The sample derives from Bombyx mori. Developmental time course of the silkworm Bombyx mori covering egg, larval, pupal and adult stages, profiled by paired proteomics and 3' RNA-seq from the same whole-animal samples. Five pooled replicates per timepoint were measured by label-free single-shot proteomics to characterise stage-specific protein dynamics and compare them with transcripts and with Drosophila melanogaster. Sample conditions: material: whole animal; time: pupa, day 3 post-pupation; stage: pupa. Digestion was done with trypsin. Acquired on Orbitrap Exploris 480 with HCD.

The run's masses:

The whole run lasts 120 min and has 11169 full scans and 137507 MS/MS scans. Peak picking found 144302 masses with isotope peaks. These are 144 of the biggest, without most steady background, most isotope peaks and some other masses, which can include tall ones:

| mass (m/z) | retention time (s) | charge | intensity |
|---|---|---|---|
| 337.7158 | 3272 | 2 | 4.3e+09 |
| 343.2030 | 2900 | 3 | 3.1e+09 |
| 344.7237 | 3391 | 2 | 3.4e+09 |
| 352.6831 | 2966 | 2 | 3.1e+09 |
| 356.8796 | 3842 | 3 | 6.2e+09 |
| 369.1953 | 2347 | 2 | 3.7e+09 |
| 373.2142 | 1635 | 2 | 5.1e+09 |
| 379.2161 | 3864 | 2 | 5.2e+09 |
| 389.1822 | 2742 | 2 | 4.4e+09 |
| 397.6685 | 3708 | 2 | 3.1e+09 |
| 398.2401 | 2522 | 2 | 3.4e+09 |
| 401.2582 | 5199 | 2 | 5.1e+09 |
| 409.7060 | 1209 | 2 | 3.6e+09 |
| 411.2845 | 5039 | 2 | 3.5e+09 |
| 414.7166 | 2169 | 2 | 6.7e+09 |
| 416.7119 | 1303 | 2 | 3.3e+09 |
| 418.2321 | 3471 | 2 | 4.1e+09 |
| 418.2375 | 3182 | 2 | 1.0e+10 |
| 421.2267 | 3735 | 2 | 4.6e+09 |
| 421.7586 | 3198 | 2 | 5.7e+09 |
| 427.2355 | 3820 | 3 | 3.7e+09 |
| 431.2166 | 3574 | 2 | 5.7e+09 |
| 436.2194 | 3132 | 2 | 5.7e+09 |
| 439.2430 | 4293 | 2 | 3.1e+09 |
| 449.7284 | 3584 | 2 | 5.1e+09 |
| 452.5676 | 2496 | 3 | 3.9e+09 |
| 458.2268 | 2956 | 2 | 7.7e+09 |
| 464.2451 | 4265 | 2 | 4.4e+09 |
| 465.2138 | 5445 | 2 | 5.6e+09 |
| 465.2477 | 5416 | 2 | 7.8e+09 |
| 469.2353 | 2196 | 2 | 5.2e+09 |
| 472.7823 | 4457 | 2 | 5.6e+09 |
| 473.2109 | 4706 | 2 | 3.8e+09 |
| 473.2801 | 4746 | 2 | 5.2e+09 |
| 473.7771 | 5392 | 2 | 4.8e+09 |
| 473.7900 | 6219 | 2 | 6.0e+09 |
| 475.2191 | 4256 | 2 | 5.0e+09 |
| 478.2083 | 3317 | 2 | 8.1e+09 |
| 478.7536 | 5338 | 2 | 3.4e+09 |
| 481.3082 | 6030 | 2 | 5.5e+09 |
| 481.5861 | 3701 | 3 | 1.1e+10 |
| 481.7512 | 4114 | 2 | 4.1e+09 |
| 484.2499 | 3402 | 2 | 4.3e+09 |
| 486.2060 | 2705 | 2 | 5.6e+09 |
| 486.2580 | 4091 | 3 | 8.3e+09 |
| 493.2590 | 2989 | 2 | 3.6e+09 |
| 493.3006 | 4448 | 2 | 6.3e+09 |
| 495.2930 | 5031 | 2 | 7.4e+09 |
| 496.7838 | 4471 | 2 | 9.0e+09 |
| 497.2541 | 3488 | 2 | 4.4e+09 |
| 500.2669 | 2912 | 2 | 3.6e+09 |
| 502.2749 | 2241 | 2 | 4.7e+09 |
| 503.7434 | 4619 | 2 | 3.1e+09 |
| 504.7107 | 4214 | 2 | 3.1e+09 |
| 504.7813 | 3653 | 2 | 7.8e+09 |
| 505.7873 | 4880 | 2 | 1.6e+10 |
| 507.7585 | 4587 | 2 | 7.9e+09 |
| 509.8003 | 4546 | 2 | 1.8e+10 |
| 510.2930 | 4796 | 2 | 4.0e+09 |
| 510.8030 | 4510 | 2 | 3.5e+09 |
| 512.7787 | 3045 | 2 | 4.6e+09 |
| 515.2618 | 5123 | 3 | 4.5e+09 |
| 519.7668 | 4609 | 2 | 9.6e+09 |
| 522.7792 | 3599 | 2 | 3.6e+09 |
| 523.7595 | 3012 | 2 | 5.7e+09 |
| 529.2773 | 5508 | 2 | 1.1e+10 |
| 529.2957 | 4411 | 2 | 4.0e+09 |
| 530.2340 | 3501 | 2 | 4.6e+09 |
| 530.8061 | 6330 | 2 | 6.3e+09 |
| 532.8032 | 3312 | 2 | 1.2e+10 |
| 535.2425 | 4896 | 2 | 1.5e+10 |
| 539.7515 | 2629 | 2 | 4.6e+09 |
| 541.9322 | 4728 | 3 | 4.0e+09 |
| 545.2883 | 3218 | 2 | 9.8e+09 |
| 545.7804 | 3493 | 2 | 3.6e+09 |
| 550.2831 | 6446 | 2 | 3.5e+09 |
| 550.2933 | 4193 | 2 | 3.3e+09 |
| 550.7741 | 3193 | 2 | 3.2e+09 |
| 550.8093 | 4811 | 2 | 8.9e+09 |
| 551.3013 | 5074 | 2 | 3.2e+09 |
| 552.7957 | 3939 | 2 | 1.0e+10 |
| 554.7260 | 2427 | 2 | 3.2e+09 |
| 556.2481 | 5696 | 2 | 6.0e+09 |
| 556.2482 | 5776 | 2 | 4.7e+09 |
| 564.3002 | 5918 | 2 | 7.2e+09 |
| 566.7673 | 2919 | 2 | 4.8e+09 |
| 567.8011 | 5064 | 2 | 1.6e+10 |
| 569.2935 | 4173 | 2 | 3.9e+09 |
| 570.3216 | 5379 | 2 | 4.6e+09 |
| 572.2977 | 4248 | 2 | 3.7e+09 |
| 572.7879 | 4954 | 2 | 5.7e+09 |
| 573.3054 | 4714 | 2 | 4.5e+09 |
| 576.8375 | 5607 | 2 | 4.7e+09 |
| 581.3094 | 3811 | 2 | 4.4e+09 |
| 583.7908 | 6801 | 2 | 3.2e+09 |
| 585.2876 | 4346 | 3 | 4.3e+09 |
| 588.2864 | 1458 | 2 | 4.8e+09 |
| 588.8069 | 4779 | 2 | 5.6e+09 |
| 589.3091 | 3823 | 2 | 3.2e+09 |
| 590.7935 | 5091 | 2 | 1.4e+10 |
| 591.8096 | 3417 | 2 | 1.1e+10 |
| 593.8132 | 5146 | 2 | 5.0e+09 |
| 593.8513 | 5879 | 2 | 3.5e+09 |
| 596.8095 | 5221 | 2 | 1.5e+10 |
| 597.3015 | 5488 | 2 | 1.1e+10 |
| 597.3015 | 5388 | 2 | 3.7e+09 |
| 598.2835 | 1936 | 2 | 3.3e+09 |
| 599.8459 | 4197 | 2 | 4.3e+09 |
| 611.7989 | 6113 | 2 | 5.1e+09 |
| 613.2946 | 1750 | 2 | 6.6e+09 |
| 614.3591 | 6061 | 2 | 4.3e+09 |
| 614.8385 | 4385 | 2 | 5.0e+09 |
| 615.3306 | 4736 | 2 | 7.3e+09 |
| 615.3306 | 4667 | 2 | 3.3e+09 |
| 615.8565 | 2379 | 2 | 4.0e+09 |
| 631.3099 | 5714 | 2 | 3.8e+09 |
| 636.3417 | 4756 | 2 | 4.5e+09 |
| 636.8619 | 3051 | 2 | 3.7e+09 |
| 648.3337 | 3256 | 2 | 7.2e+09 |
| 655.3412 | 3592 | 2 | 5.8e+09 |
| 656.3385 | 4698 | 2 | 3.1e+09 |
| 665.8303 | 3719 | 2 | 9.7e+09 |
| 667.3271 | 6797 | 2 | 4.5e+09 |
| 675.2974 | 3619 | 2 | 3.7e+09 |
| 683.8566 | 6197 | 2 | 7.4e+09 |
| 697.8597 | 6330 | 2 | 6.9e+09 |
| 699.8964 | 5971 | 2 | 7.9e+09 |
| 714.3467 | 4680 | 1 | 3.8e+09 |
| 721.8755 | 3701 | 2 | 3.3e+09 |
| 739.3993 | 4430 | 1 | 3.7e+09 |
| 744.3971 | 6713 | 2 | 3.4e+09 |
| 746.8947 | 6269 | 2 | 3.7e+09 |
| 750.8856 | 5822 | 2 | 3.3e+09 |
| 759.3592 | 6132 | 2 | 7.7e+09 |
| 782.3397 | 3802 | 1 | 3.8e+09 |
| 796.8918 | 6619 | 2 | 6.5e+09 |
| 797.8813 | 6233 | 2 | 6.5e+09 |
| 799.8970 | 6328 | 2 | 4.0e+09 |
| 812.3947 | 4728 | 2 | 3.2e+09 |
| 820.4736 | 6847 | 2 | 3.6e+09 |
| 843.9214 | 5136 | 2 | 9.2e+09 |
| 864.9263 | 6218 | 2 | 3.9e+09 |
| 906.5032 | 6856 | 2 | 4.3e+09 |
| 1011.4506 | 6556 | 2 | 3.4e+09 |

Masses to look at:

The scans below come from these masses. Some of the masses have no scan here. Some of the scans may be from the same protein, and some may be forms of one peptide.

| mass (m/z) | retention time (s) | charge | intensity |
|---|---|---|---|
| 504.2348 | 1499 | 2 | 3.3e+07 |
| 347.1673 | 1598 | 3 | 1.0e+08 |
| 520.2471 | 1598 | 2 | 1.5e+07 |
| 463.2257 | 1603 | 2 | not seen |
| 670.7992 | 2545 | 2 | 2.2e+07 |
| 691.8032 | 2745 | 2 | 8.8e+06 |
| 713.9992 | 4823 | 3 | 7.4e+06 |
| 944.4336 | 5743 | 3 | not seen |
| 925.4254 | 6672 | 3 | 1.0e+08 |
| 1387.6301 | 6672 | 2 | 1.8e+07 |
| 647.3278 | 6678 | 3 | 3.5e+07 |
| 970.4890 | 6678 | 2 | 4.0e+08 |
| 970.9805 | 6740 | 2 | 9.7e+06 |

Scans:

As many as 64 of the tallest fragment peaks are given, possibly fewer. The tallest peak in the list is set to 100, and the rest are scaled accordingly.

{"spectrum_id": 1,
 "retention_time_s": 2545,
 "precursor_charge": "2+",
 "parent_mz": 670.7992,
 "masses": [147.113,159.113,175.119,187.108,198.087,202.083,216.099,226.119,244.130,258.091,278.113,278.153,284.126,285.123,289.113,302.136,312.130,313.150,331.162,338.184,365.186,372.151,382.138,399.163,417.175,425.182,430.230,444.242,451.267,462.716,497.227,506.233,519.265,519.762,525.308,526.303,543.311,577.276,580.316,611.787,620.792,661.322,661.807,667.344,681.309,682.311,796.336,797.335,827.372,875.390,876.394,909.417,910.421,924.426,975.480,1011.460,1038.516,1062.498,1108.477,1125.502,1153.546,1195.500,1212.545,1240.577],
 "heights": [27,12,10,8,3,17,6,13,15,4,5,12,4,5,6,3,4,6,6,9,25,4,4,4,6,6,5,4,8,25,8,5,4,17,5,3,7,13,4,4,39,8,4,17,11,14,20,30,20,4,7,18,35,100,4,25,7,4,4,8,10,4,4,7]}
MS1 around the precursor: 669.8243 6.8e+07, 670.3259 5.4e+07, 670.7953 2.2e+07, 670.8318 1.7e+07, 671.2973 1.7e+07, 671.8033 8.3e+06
Peak annotations: y1 175.12; b3-H2O 198.09; b3 216.10; int SNS 289.11; b4-H2O 312.13; y2 338.18; b5-H2O 399.16; b5 417.18; y3 451.27; y7 2+ 462.72; y8-H2O 2+ 497.23; y8 2+ 506.23; y4 580.32; y5 667.34; y6 827.37; y7 924.43; y8 1011.46; y9-NH3 1108.48; y9 1125.50; y10-NH3 1195.50; y10 1212.55
Leading candidate: GASNSPC(+57.02)SEIYR
Confidence: 99%
From: Molting fluid carboxypeptidase A (MF-CPA, Q60F93)
Likely also present: VSDKLDC(+57.02)GVSMK, charge 2, m/z 669.82; its peaks: y1 147.11; b2 187.11; y2 278.15; b3 302.14; y3 365.19; b4 430.23; b5 543.31; y6 681.31; y7 796.34; b8 875.39; y8 909.42

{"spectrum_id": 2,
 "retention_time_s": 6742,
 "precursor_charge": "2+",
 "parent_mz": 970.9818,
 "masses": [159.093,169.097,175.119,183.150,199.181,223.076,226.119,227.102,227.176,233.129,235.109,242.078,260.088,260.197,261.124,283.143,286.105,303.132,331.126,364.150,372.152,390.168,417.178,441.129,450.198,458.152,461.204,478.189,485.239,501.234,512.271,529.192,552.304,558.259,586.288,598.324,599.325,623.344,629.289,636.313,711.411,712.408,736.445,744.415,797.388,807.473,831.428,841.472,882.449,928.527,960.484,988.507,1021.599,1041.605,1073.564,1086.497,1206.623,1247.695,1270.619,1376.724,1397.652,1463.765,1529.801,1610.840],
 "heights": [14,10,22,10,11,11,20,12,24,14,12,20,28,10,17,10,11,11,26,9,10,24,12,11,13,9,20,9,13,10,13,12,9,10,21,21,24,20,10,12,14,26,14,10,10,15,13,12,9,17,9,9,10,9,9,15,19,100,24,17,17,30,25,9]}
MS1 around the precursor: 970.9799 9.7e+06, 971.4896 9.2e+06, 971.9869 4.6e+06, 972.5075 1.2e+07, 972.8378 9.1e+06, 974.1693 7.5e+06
Peak annotations: b3-H2O 242.08; b3 260.09; y2 260.20; a4 303.13; b4 331.13; int FSE 364.15; a5 450.20; int FSEP 461.20; b5 478.19; int PETLA 512.27; y5 623.34; y7 807.47; y9 1021.60; y11 1247.70; y12 1376.72; y13 1463.77; y14 1610.84
Leading candidate: GSN(+0.98)AFSEPETLALSEFIK
Confidence: 95%
From: Molting fluid carboxypeptidase A (MF-CPA, Q60F93)

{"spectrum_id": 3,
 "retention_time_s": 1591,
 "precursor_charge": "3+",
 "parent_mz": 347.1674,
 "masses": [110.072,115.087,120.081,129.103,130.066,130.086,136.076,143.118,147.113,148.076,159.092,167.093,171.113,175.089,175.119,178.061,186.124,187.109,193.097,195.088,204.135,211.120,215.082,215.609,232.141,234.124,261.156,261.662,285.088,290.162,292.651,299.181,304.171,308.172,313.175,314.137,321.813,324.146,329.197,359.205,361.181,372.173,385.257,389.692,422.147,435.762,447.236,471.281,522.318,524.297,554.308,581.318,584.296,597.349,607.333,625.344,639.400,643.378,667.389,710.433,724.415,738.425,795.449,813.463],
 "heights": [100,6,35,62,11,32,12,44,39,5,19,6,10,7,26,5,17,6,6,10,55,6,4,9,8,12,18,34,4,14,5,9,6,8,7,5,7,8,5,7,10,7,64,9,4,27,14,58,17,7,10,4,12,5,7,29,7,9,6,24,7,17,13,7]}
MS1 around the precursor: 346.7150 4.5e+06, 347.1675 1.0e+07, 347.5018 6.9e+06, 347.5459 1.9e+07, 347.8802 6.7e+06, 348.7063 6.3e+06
Peak annotations: imm. H 110.07; imm. F 120.08; y1-H2O 129.10; y1-NH3 130.09; y1 147.11; imm. W 159.09; y2-H2O 186.12; y2-NH3 187.11; y2 204.14; y4-NH3 2+ 215.61; a2 234.12; y3 261.16; y5 2+ 292.65; y6 2+ 361.18; y7 2+ 389.69; y4 447.24; y5 584.30
Leading candidate: NFGHHWGGK
Confidence: 99%
From: Molting fluid carboxypeptidase A (MF-CPA, Q60F93)

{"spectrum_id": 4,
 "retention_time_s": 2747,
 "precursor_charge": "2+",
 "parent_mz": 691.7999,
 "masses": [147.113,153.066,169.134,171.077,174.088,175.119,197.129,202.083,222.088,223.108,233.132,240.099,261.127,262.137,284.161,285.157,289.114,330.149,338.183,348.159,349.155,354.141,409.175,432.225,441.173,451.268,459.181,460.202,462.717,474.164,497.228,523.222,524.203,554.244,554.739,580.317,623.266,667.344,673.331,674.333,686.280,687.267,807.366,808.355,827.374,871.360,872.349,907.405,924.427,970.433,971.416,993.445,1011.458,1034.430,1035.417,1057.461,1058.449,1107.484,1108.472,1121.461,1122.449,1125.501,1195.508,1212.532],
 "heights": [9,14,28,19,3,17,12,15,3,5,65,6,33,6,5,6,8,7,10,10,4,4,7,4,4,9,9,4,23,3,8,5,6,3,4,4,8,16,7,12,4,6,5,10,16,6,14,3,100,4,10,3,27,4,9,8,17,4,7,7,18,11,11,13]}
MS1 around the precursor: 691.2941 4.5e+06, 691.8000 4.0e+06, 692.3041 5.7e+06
Against scan 1, the neutral mass is about 42.00 Da heavier. Shared peaks include that scan's y3, y5, y6, y7, y7 2+, y8, y9 and y10. Shifted by that mass: scan 1's b5 to 459.18.
Peak annotations: b2-H2O 153.07; b2 171.08; int SN-CO 174.09; y1 175.12; int SN 202.08; b3-H2O 240.10; int SNS 289.11; y2 338.18; b4-H2O 354.14; b5-H2O 441.17; y3 451.27; b5 459.18; y7 2+ 462.72; int PC(+57.02)SE 474.16; y8-H2O 2+ 497.23; y9-NH3 2+ 554.74; y5 667.34; y6 827.37; y7-NH3 907.41; y7 924.43; y8-H2O 993.45; y8 1011.46; y9-H2O 1107.48; y9-NH3 1108.47; y9 1125.50; y10-NH3 1195.51; y10 1212.53
Leading candidate: (+42.01)-GASNSPC(+57.02)SEIYR
Confidence: 85%
Could also be: another sequence or form (15%)
From: Molting fluid carboxypeptidase A (MF-CPA, Q60F93)

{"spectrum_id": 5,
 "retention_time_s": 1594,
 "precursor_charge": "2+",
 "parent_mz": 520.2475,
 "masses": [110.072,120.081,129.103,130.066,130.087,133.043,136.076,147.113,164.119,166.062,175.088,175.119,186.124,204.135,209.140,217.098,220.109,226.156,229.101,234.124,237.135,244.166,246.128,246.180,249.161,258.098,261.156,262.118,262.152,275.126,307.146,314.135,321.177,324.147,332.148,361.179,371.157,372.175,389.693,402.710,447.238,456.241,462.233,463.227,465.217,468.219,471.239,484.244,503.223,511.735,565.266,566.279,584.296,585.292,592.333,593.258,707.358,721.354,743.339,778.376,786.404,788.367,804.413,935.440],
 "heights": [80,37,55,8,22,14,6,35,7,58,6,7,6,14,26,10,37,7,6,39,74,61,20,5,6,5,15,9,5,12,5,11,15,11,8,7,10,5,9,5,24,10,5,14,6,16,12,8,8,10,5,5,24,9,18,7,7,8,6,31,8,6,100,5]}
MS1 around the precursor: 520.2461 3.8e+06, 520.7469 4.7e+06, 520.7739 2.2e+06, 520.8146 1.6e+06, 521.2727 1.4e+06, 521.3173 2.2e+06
Same neutral mass as scan 3, at another charge and at about the same time. Shared peaks include scan 3's y1, y2, y3, y4, y5, y6 2+ and y7 2+.
Peak annotations: imm. H 110.07; imm. F 120.08; y1-H2O 129.10; y1-NH3 130.09; y1 147.11; y2-H2O 186.12; y2 204.14; a2 234.12; y3 261.16; b2 262.12; int GHH 332.15; y6 2+ 361.18; y7 2+ 389.69; y4 447.24; y8 2+ 463.23; precursor-NH3 2+ 511.74; a5 565.27; y5 584.30; b5 593.26; y6 721.35; y7 778.38
Leading candidate: NFGHHWGGK
Confidence: 99%
From: Molting fluid carboxypeptidase A (MF-CPA, Q60F93)

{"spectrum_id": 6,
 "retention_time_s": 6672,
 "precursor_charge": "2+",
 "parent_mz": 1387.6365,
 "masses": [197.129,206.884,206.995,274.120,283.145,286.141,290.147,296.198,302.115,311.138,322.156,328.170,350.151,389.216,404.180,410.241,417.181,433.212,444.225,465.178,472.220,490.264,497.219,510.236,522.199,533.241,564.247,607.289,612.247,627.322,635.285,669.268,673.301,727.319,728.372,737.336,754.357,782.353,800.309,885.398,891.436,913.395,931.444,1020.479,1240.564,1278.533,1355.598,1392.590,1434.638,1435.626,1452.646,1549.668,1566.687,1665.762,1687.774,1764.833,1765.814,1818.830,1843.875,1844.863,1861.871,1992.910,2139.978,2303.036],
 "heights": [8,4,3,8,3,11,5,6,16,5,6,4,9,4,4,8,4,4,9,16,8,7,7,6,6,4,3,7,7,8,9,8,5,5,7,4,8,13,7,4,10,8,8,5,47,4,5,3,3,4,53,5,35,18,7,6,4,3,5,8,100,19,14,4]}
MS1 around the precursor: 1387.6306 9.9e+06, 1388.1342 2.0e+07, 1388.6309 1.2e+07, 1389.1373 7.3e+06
Peak annotations: int PV 197.13; int DW-CO 274.12; int YF-CO 283.15; b3 286.14; y2 290.15; int PVV 296.20; int DW 302.12; int YF 311.14; int WY-CO 322.16; int MPV 328.17; int WY 350.15; y3 389.22; int PVVN 410.24; a4 444.23; int DWY 465.18; b4 472.22; y4 490.26; int WYF 497.22; a5 607.29; int DWYF 612.25; y5 627.32; b5 635.29; y6 728.37; a6 754.36; b6 782.35; a7 885.40; y7 891.44; b7 913.40; y16 2+ 931.44; y8 1020.48; y10 1240.56; y11 1355.60; y12-H2O 1434.64; y12-NH3 1435.63; y12 1452.65; y13-NH3 1549.67; y13 1566.69; y14 1665.76; y15 1764.83; y16-H2O 1843.88; y16-NH3 1844.86; y16 1861.87; y17 1992.91; y18 2139.98; y19 2303.04
Leading candidate: GIDWYFMPVVNPDGYEYTHTVDR
Confidence: 99%
From: Molting fluid carboxypeptidase A (MF-CPA, Q60F93)

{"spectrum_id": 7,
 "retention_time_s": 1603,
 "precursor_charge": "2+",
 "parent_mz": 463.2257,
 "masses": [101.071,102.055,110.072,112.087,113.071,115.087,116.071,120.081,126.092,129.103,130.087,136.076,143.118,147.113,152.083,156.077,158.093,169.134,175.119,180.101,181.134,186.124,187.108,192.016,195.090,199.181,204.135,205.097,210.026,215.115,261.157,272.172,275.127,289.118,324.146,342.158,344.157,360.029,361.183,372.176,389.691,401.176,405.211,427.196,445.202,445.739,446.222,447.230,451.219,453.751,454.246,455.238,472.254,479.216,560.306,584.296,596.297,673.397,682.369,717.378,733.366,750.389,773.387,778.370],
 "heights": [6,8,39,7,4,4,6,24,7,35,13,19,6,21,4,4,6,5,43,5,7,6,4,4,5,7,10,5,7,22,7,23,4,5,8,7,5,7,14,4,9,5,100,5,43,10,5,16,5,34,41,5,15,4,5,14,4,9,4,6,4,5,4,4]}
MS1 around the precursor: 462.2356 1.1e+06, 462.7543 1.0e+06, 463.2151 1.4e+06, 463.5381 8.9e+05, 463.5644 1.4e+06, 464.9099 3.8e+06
Against scan 3, this peptide measures about 114.04 Da lighter. Shared peaks include scan 3's y1, y2, y3, y5, y6 2+ and y7 2+.
Peak annotations: imm. H 110.07; imm. F 120.08; y1-H2O 129.10; y1-NH3 130.09; y1 147.11; y2-H2O 186.12; y2-NH3 187.11; y2 204.14; b2 205.10; y3 261.16; b3-H2O 324.15; b3 342.16; y6 2+ 361.18; y7 2+ 389.69; a4 451.22; b4 479.22; y5 584.30; y7 778.37
Leading candidate: FGHHWGGK
Confidence: 99%
From: Molting fluid carboxypeptidase A (MF-CPA, Q60F93)

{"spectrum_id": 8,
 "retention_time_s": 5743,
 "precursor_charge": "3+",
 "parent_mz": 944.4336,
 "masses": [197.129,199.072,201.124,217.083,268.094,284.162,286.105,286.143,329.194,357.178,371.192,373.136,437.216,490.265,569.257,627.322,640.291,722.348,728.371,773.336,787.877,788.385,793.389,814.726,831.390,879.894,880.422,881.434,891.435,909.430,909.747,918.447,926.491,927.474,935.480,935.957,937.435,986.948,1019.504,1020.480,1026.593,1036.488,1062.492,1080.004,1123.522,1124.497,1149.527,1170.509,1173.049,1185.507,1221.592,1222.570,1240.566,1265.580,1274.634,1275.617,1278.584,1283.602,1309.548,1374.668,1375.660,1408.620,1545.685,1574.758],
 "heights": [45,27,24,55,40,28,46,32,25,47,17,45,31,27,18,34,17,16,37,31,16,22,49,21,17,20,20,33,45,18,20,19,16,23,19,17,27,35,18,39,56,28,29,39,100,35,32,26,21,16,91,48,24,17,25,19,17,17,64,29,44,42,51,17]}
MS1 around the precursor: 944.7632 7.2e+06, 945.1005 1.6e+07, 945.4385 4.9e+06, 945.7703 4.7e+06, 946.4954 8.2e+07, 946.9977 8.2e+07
Peak annotations: b3 286.14; y7-H2O 2+ 437.22; y4 490.27; y5 627.32; y6 728.37; y7 891.44; y8 1020.48; y10 1240.57
Leading candidate: GIDWYFM(+57.02)PVVNPDGYEYTHTVDR
Confidence: 25%
Could also be: GIDWYFMPVVNPD(+57.02)GYEYTHTVDR (10%); another sequence or form (65%)
These differ only in where the modification sits.
From: Molting fluid carboxypeptidase A (MF-CPA, Q60F93), if the peptide is right

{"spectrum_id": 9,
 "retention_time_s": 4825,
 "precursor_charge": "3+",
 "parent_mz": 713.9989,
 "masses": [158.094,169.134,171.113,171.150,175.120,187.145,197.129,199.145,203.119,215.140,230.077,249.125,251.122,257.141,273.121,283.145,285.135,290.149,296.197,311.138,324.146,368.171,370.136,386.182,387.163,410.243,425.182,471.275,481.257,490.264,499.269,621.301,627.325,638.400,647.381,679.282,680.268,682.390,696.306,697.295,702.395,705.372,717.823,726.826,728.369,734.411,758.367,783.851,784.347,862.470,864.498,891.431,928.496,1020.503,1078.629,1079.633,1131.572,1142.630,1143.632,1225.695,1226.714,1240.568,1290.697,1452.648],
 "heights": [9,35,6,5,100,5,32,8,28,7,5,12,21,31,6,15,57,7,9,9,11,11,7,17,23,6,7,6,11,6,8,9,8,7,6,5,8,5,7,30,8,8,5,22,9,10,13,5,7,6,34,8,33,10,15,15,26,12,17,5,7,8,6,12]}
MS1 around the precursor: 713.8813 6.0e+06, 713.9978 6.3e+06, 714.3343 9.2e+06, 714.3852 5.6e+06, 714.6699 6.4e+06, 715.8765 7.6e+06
Against scan 6, the neutral mass is about 634.28 Da lighter. The peaks in common include scan 6's y2, y4, y5, y6, y7, y10 and y12.
Peak annotations: y1-NH3 158.09; y1 175.12; a2 251.12; y2-NH3 273.12; y2 290.15; int PVV 296.20; int PVVN 410.24; y4 490.26; y16 3+ 621.30; y5 627.33; y12-H2O 2+ 717.82; y12 2+ 726.83; y6 728.37; y13 2+ 783.85; y13 2+ 13C 784.35; y7 891.43; y10 1240.57; y12 1452.65
Leading candidate: FMPVVNPDGYEYTHTVDR
Confidence: 99%
From: Molting fluid carboxypeptidase A (MF-CPA, Q60F93)

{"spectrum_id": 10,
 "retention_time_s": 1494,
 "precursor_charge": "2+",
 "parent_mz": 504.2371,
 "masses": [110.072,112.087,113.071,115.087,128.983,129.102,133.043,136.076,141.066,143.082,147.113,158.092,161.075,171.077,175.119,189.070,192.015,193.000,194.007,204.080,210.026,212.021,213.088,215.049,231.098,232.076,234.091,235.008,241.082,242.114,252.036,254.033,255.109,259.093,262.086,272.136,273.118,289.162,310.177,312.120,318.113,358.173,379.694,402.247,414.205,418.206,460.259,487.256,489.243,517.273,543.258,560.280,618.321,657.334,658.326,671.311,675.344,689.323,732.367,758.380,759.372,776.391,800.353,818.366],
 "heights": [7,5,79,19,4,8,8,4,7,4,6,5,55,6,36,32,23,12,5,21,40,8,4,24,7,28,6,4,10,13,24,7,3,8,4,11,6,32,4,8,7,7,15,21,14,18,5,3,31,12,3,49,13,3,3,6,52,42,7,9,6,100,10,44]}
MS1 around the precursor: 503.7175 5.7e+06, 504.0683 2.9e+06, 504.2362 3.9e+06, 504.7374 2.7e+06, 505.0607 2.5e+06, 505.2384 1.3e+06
Peak annotations: imm. R-NH3 112.09; imm. C(cam) 133.04; y1-NH3 158.09; y1 175.12; a2 204.08; b2 232.08; y2-NH3 272.14; y2 289.16; y7-H2O 2+ 379.69; y3 402.25; y4 517.27; y5 618.32; y6-H2O 657.33; y6 675.34; y7-H2O 758.38; y7-NH3 759.37; y7 776.39
Leading candidate: AC(+57.02)TGTDLNR
Confidence: 90%
From: Molting fluid carboxypeptidase A (MF-CPA, Q60F93)
Likely also present: GMEEAAENR, charge 2, m/z 503.72; its peaks: b2 189.07; b3 318.11; y3 418.21; y4 489.24; y5 560.28; y6 689.32; y7 818.37

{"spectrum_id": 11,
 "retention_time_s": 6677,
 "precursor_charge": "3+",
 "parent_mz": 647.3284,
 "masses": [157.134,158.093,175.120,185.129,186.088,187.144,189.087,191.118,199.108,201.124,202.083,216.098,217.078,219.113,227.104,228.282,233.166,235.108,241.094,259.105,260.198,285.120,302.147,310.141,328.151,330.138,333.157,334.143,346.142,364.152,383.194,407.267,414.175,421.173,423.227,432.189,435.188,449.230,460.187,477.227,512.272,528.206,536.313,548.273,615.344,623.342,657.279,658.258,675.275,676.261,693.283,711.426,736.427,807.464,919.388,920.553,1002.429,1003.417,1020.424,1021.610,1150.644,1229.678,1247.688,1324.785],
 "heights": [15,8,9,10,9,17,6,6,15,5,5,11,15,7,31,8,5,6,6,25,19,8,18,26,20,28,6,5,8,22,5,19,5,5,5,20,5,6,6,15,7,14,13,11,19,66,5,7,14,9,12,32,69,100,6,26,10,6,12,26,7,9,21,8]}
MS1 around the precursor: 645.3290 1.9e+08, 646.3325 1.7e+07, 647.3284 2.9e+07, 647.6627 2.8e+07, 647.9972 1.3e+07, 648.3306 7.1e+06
Compared with scan 2, the neutral mass is about 0.99 Da lighter. The peaks in common include that scan's y2, y5, y7, y9 and y11. Shifted by that mass: that scan's b3 to 259.11, b4 to 330.14.
Peak annotations: int LA-CO 157.13; int NA-CO 158.09; int LA 185.13; int NA 186.09; int AF-CO 191.12; int EP-CO 199.11; int LS 201.12; int SN 202.08; int AF 219.11; int EP 227.10; int FS 235.11; b3-H2O 241.09; b3 259.11; y2 260.20; a4 302.15; int PET-H2O 310.14; int PET 328.15; b4 330.14; int NAF 333.16; int FSE-H2O 346.14; int FSE 364.15; y3 407.27; int AFSE 435.19; b5-NH3 460.19; int PETLA 512.27; y4 536.31; y11-H2O 2+ 615.34; y5 623.34; b7-H2O 675.28; b7-NH3 676.26; b7 693.28; y6 736.43; y7 807.46; b9 919.39; y8 920.55; b10-H2O 1002.43; b10-NH3 1003.42; b10 1020.42; y9 1021.61; y10 1150.64; y11-H2O 1229.68; y11 1247.69
Leading candidate: GSNAFSEPETLALSEFIK
Confidence: 99%
From: Molting fluid carboxypeptidase A (MF-CPA, Q60F93)

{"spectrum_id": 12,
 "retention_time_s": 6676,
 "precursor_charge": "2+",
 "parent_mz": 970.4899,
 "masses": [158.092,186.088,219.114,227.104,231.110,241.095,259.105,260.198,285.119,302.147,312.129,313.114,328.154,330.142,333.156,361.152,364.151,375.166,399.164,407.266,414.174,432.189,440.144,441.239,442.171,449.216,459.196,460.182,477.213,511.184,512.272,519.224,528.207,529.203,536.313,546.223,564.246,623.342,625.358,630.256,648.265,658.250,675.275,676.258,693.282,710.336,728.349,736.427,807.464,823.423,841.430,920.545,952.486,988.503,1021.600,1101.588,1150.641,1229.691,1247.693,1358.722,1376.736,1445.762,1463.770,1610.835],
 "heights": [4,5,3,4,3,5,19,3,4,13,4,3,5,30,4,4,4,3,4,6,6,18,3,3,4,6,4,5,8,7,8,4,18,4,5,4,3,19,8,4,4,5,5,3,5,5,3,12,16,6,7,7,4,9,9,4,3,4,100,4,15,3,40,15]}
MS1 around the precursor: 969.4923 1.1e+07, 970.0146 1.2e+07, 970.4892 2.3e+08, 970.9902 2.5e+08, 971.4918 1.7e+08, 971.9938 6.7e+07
Same neutral mass as scan 11, in a different charge state and at about the same time. Shared peaks include that scan's y4, y5, y6, y7, y8, y9, y10 and y11.
Peak annotations: int NA-CO 158.09; int NA 186.09; int AF 219.11; int EP 227.10; a3 231.11; b3-H2O 241.10; b3 259.11; y2 260.20; a4 302.15; b4-H2O 312.13; b4-NH3 313.11; int PET 328.15; b4 330.14; int NAF 333.16; int FSE 364.15; y3 407.27; int PETL 441.24; a5 449.22; b5-H2O 459.20; b5-NH3 460.18; b5 477.21; int PETLA 512.27; y4 536.31; b6 564.25; y5 623.34; int PETLAL 625.36; b7-H2O 675.28; b7-NH3 676.26; b7 693.28; y6 736.43; y7 807.46; y8 920.55; y9 1021.60; y10 1150.64; y11-H2O 1229.69; y11 1247.69; y12-H2O 1358.72; y12 1376.74; y13-H2O 1445.76; y13 1463.77; y14 1610.84
Leading candidate: GSNAFSEPETLALSEFIK
Confidence: 99%
From: Molting fluid carboxypeptidase A (MF-CPA, Q60F93)

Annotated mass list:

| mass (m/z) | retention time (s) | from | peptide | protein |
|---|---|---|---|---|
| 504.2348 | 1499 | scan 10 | AC(+57.02)TGTDLNR | MF-CPA |
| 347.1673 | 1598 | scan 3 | NFGHHWGGK | MF-CPA |
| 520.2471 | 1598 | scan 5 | NFGHHWGGK | MF-CPA |
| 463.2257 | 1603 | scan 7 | FGHHWGGK | MF-CPA |
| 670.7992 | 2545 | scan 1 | GASNSPC(+57.02)SEIYR | MF-CPA |
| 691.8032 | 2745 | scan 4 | (+42.01)-GASNSPC(+57.02)SEIYR | MF-CPA |
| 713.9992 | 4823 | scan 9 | FMPVVNPDGYEYTHTVDR | MF-CPA |
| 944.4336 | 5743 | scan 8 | GIDWYFM(+57.02)PVVNPDGYEYTHTVDR (only a guess) | MF-CPA, if the peptide is right |
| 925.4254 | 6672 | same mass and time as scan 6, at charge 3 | GIDWYFMPVVNPDGYEYTHTVDR | MF-CPA |
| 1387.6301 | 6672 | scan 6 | GIDWYFMPVVNPDGYEYTHTVDR | MF-CPA |
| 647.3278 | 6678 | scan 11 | GSNAFSEPETLALSEFIK | MF-CPA |
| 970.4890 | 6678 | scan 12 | GSNAFSEPETLALSEFIK | MF-CPA |
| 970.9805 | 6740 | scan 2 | GSN(+0.98)AFSEPETLALSEFIK | MF-CPA |

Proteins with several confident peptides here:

- Scans 1, 2, 3, 4, 5, 6, 7, 9, 10, 11 and 12: 7 peptides of Molting fluid carboxypeptidase A (MF-CPA, Q60F93). These scans cover residues 274-296 and 308-355 of its 479 residues. Scan 8 may belong here too.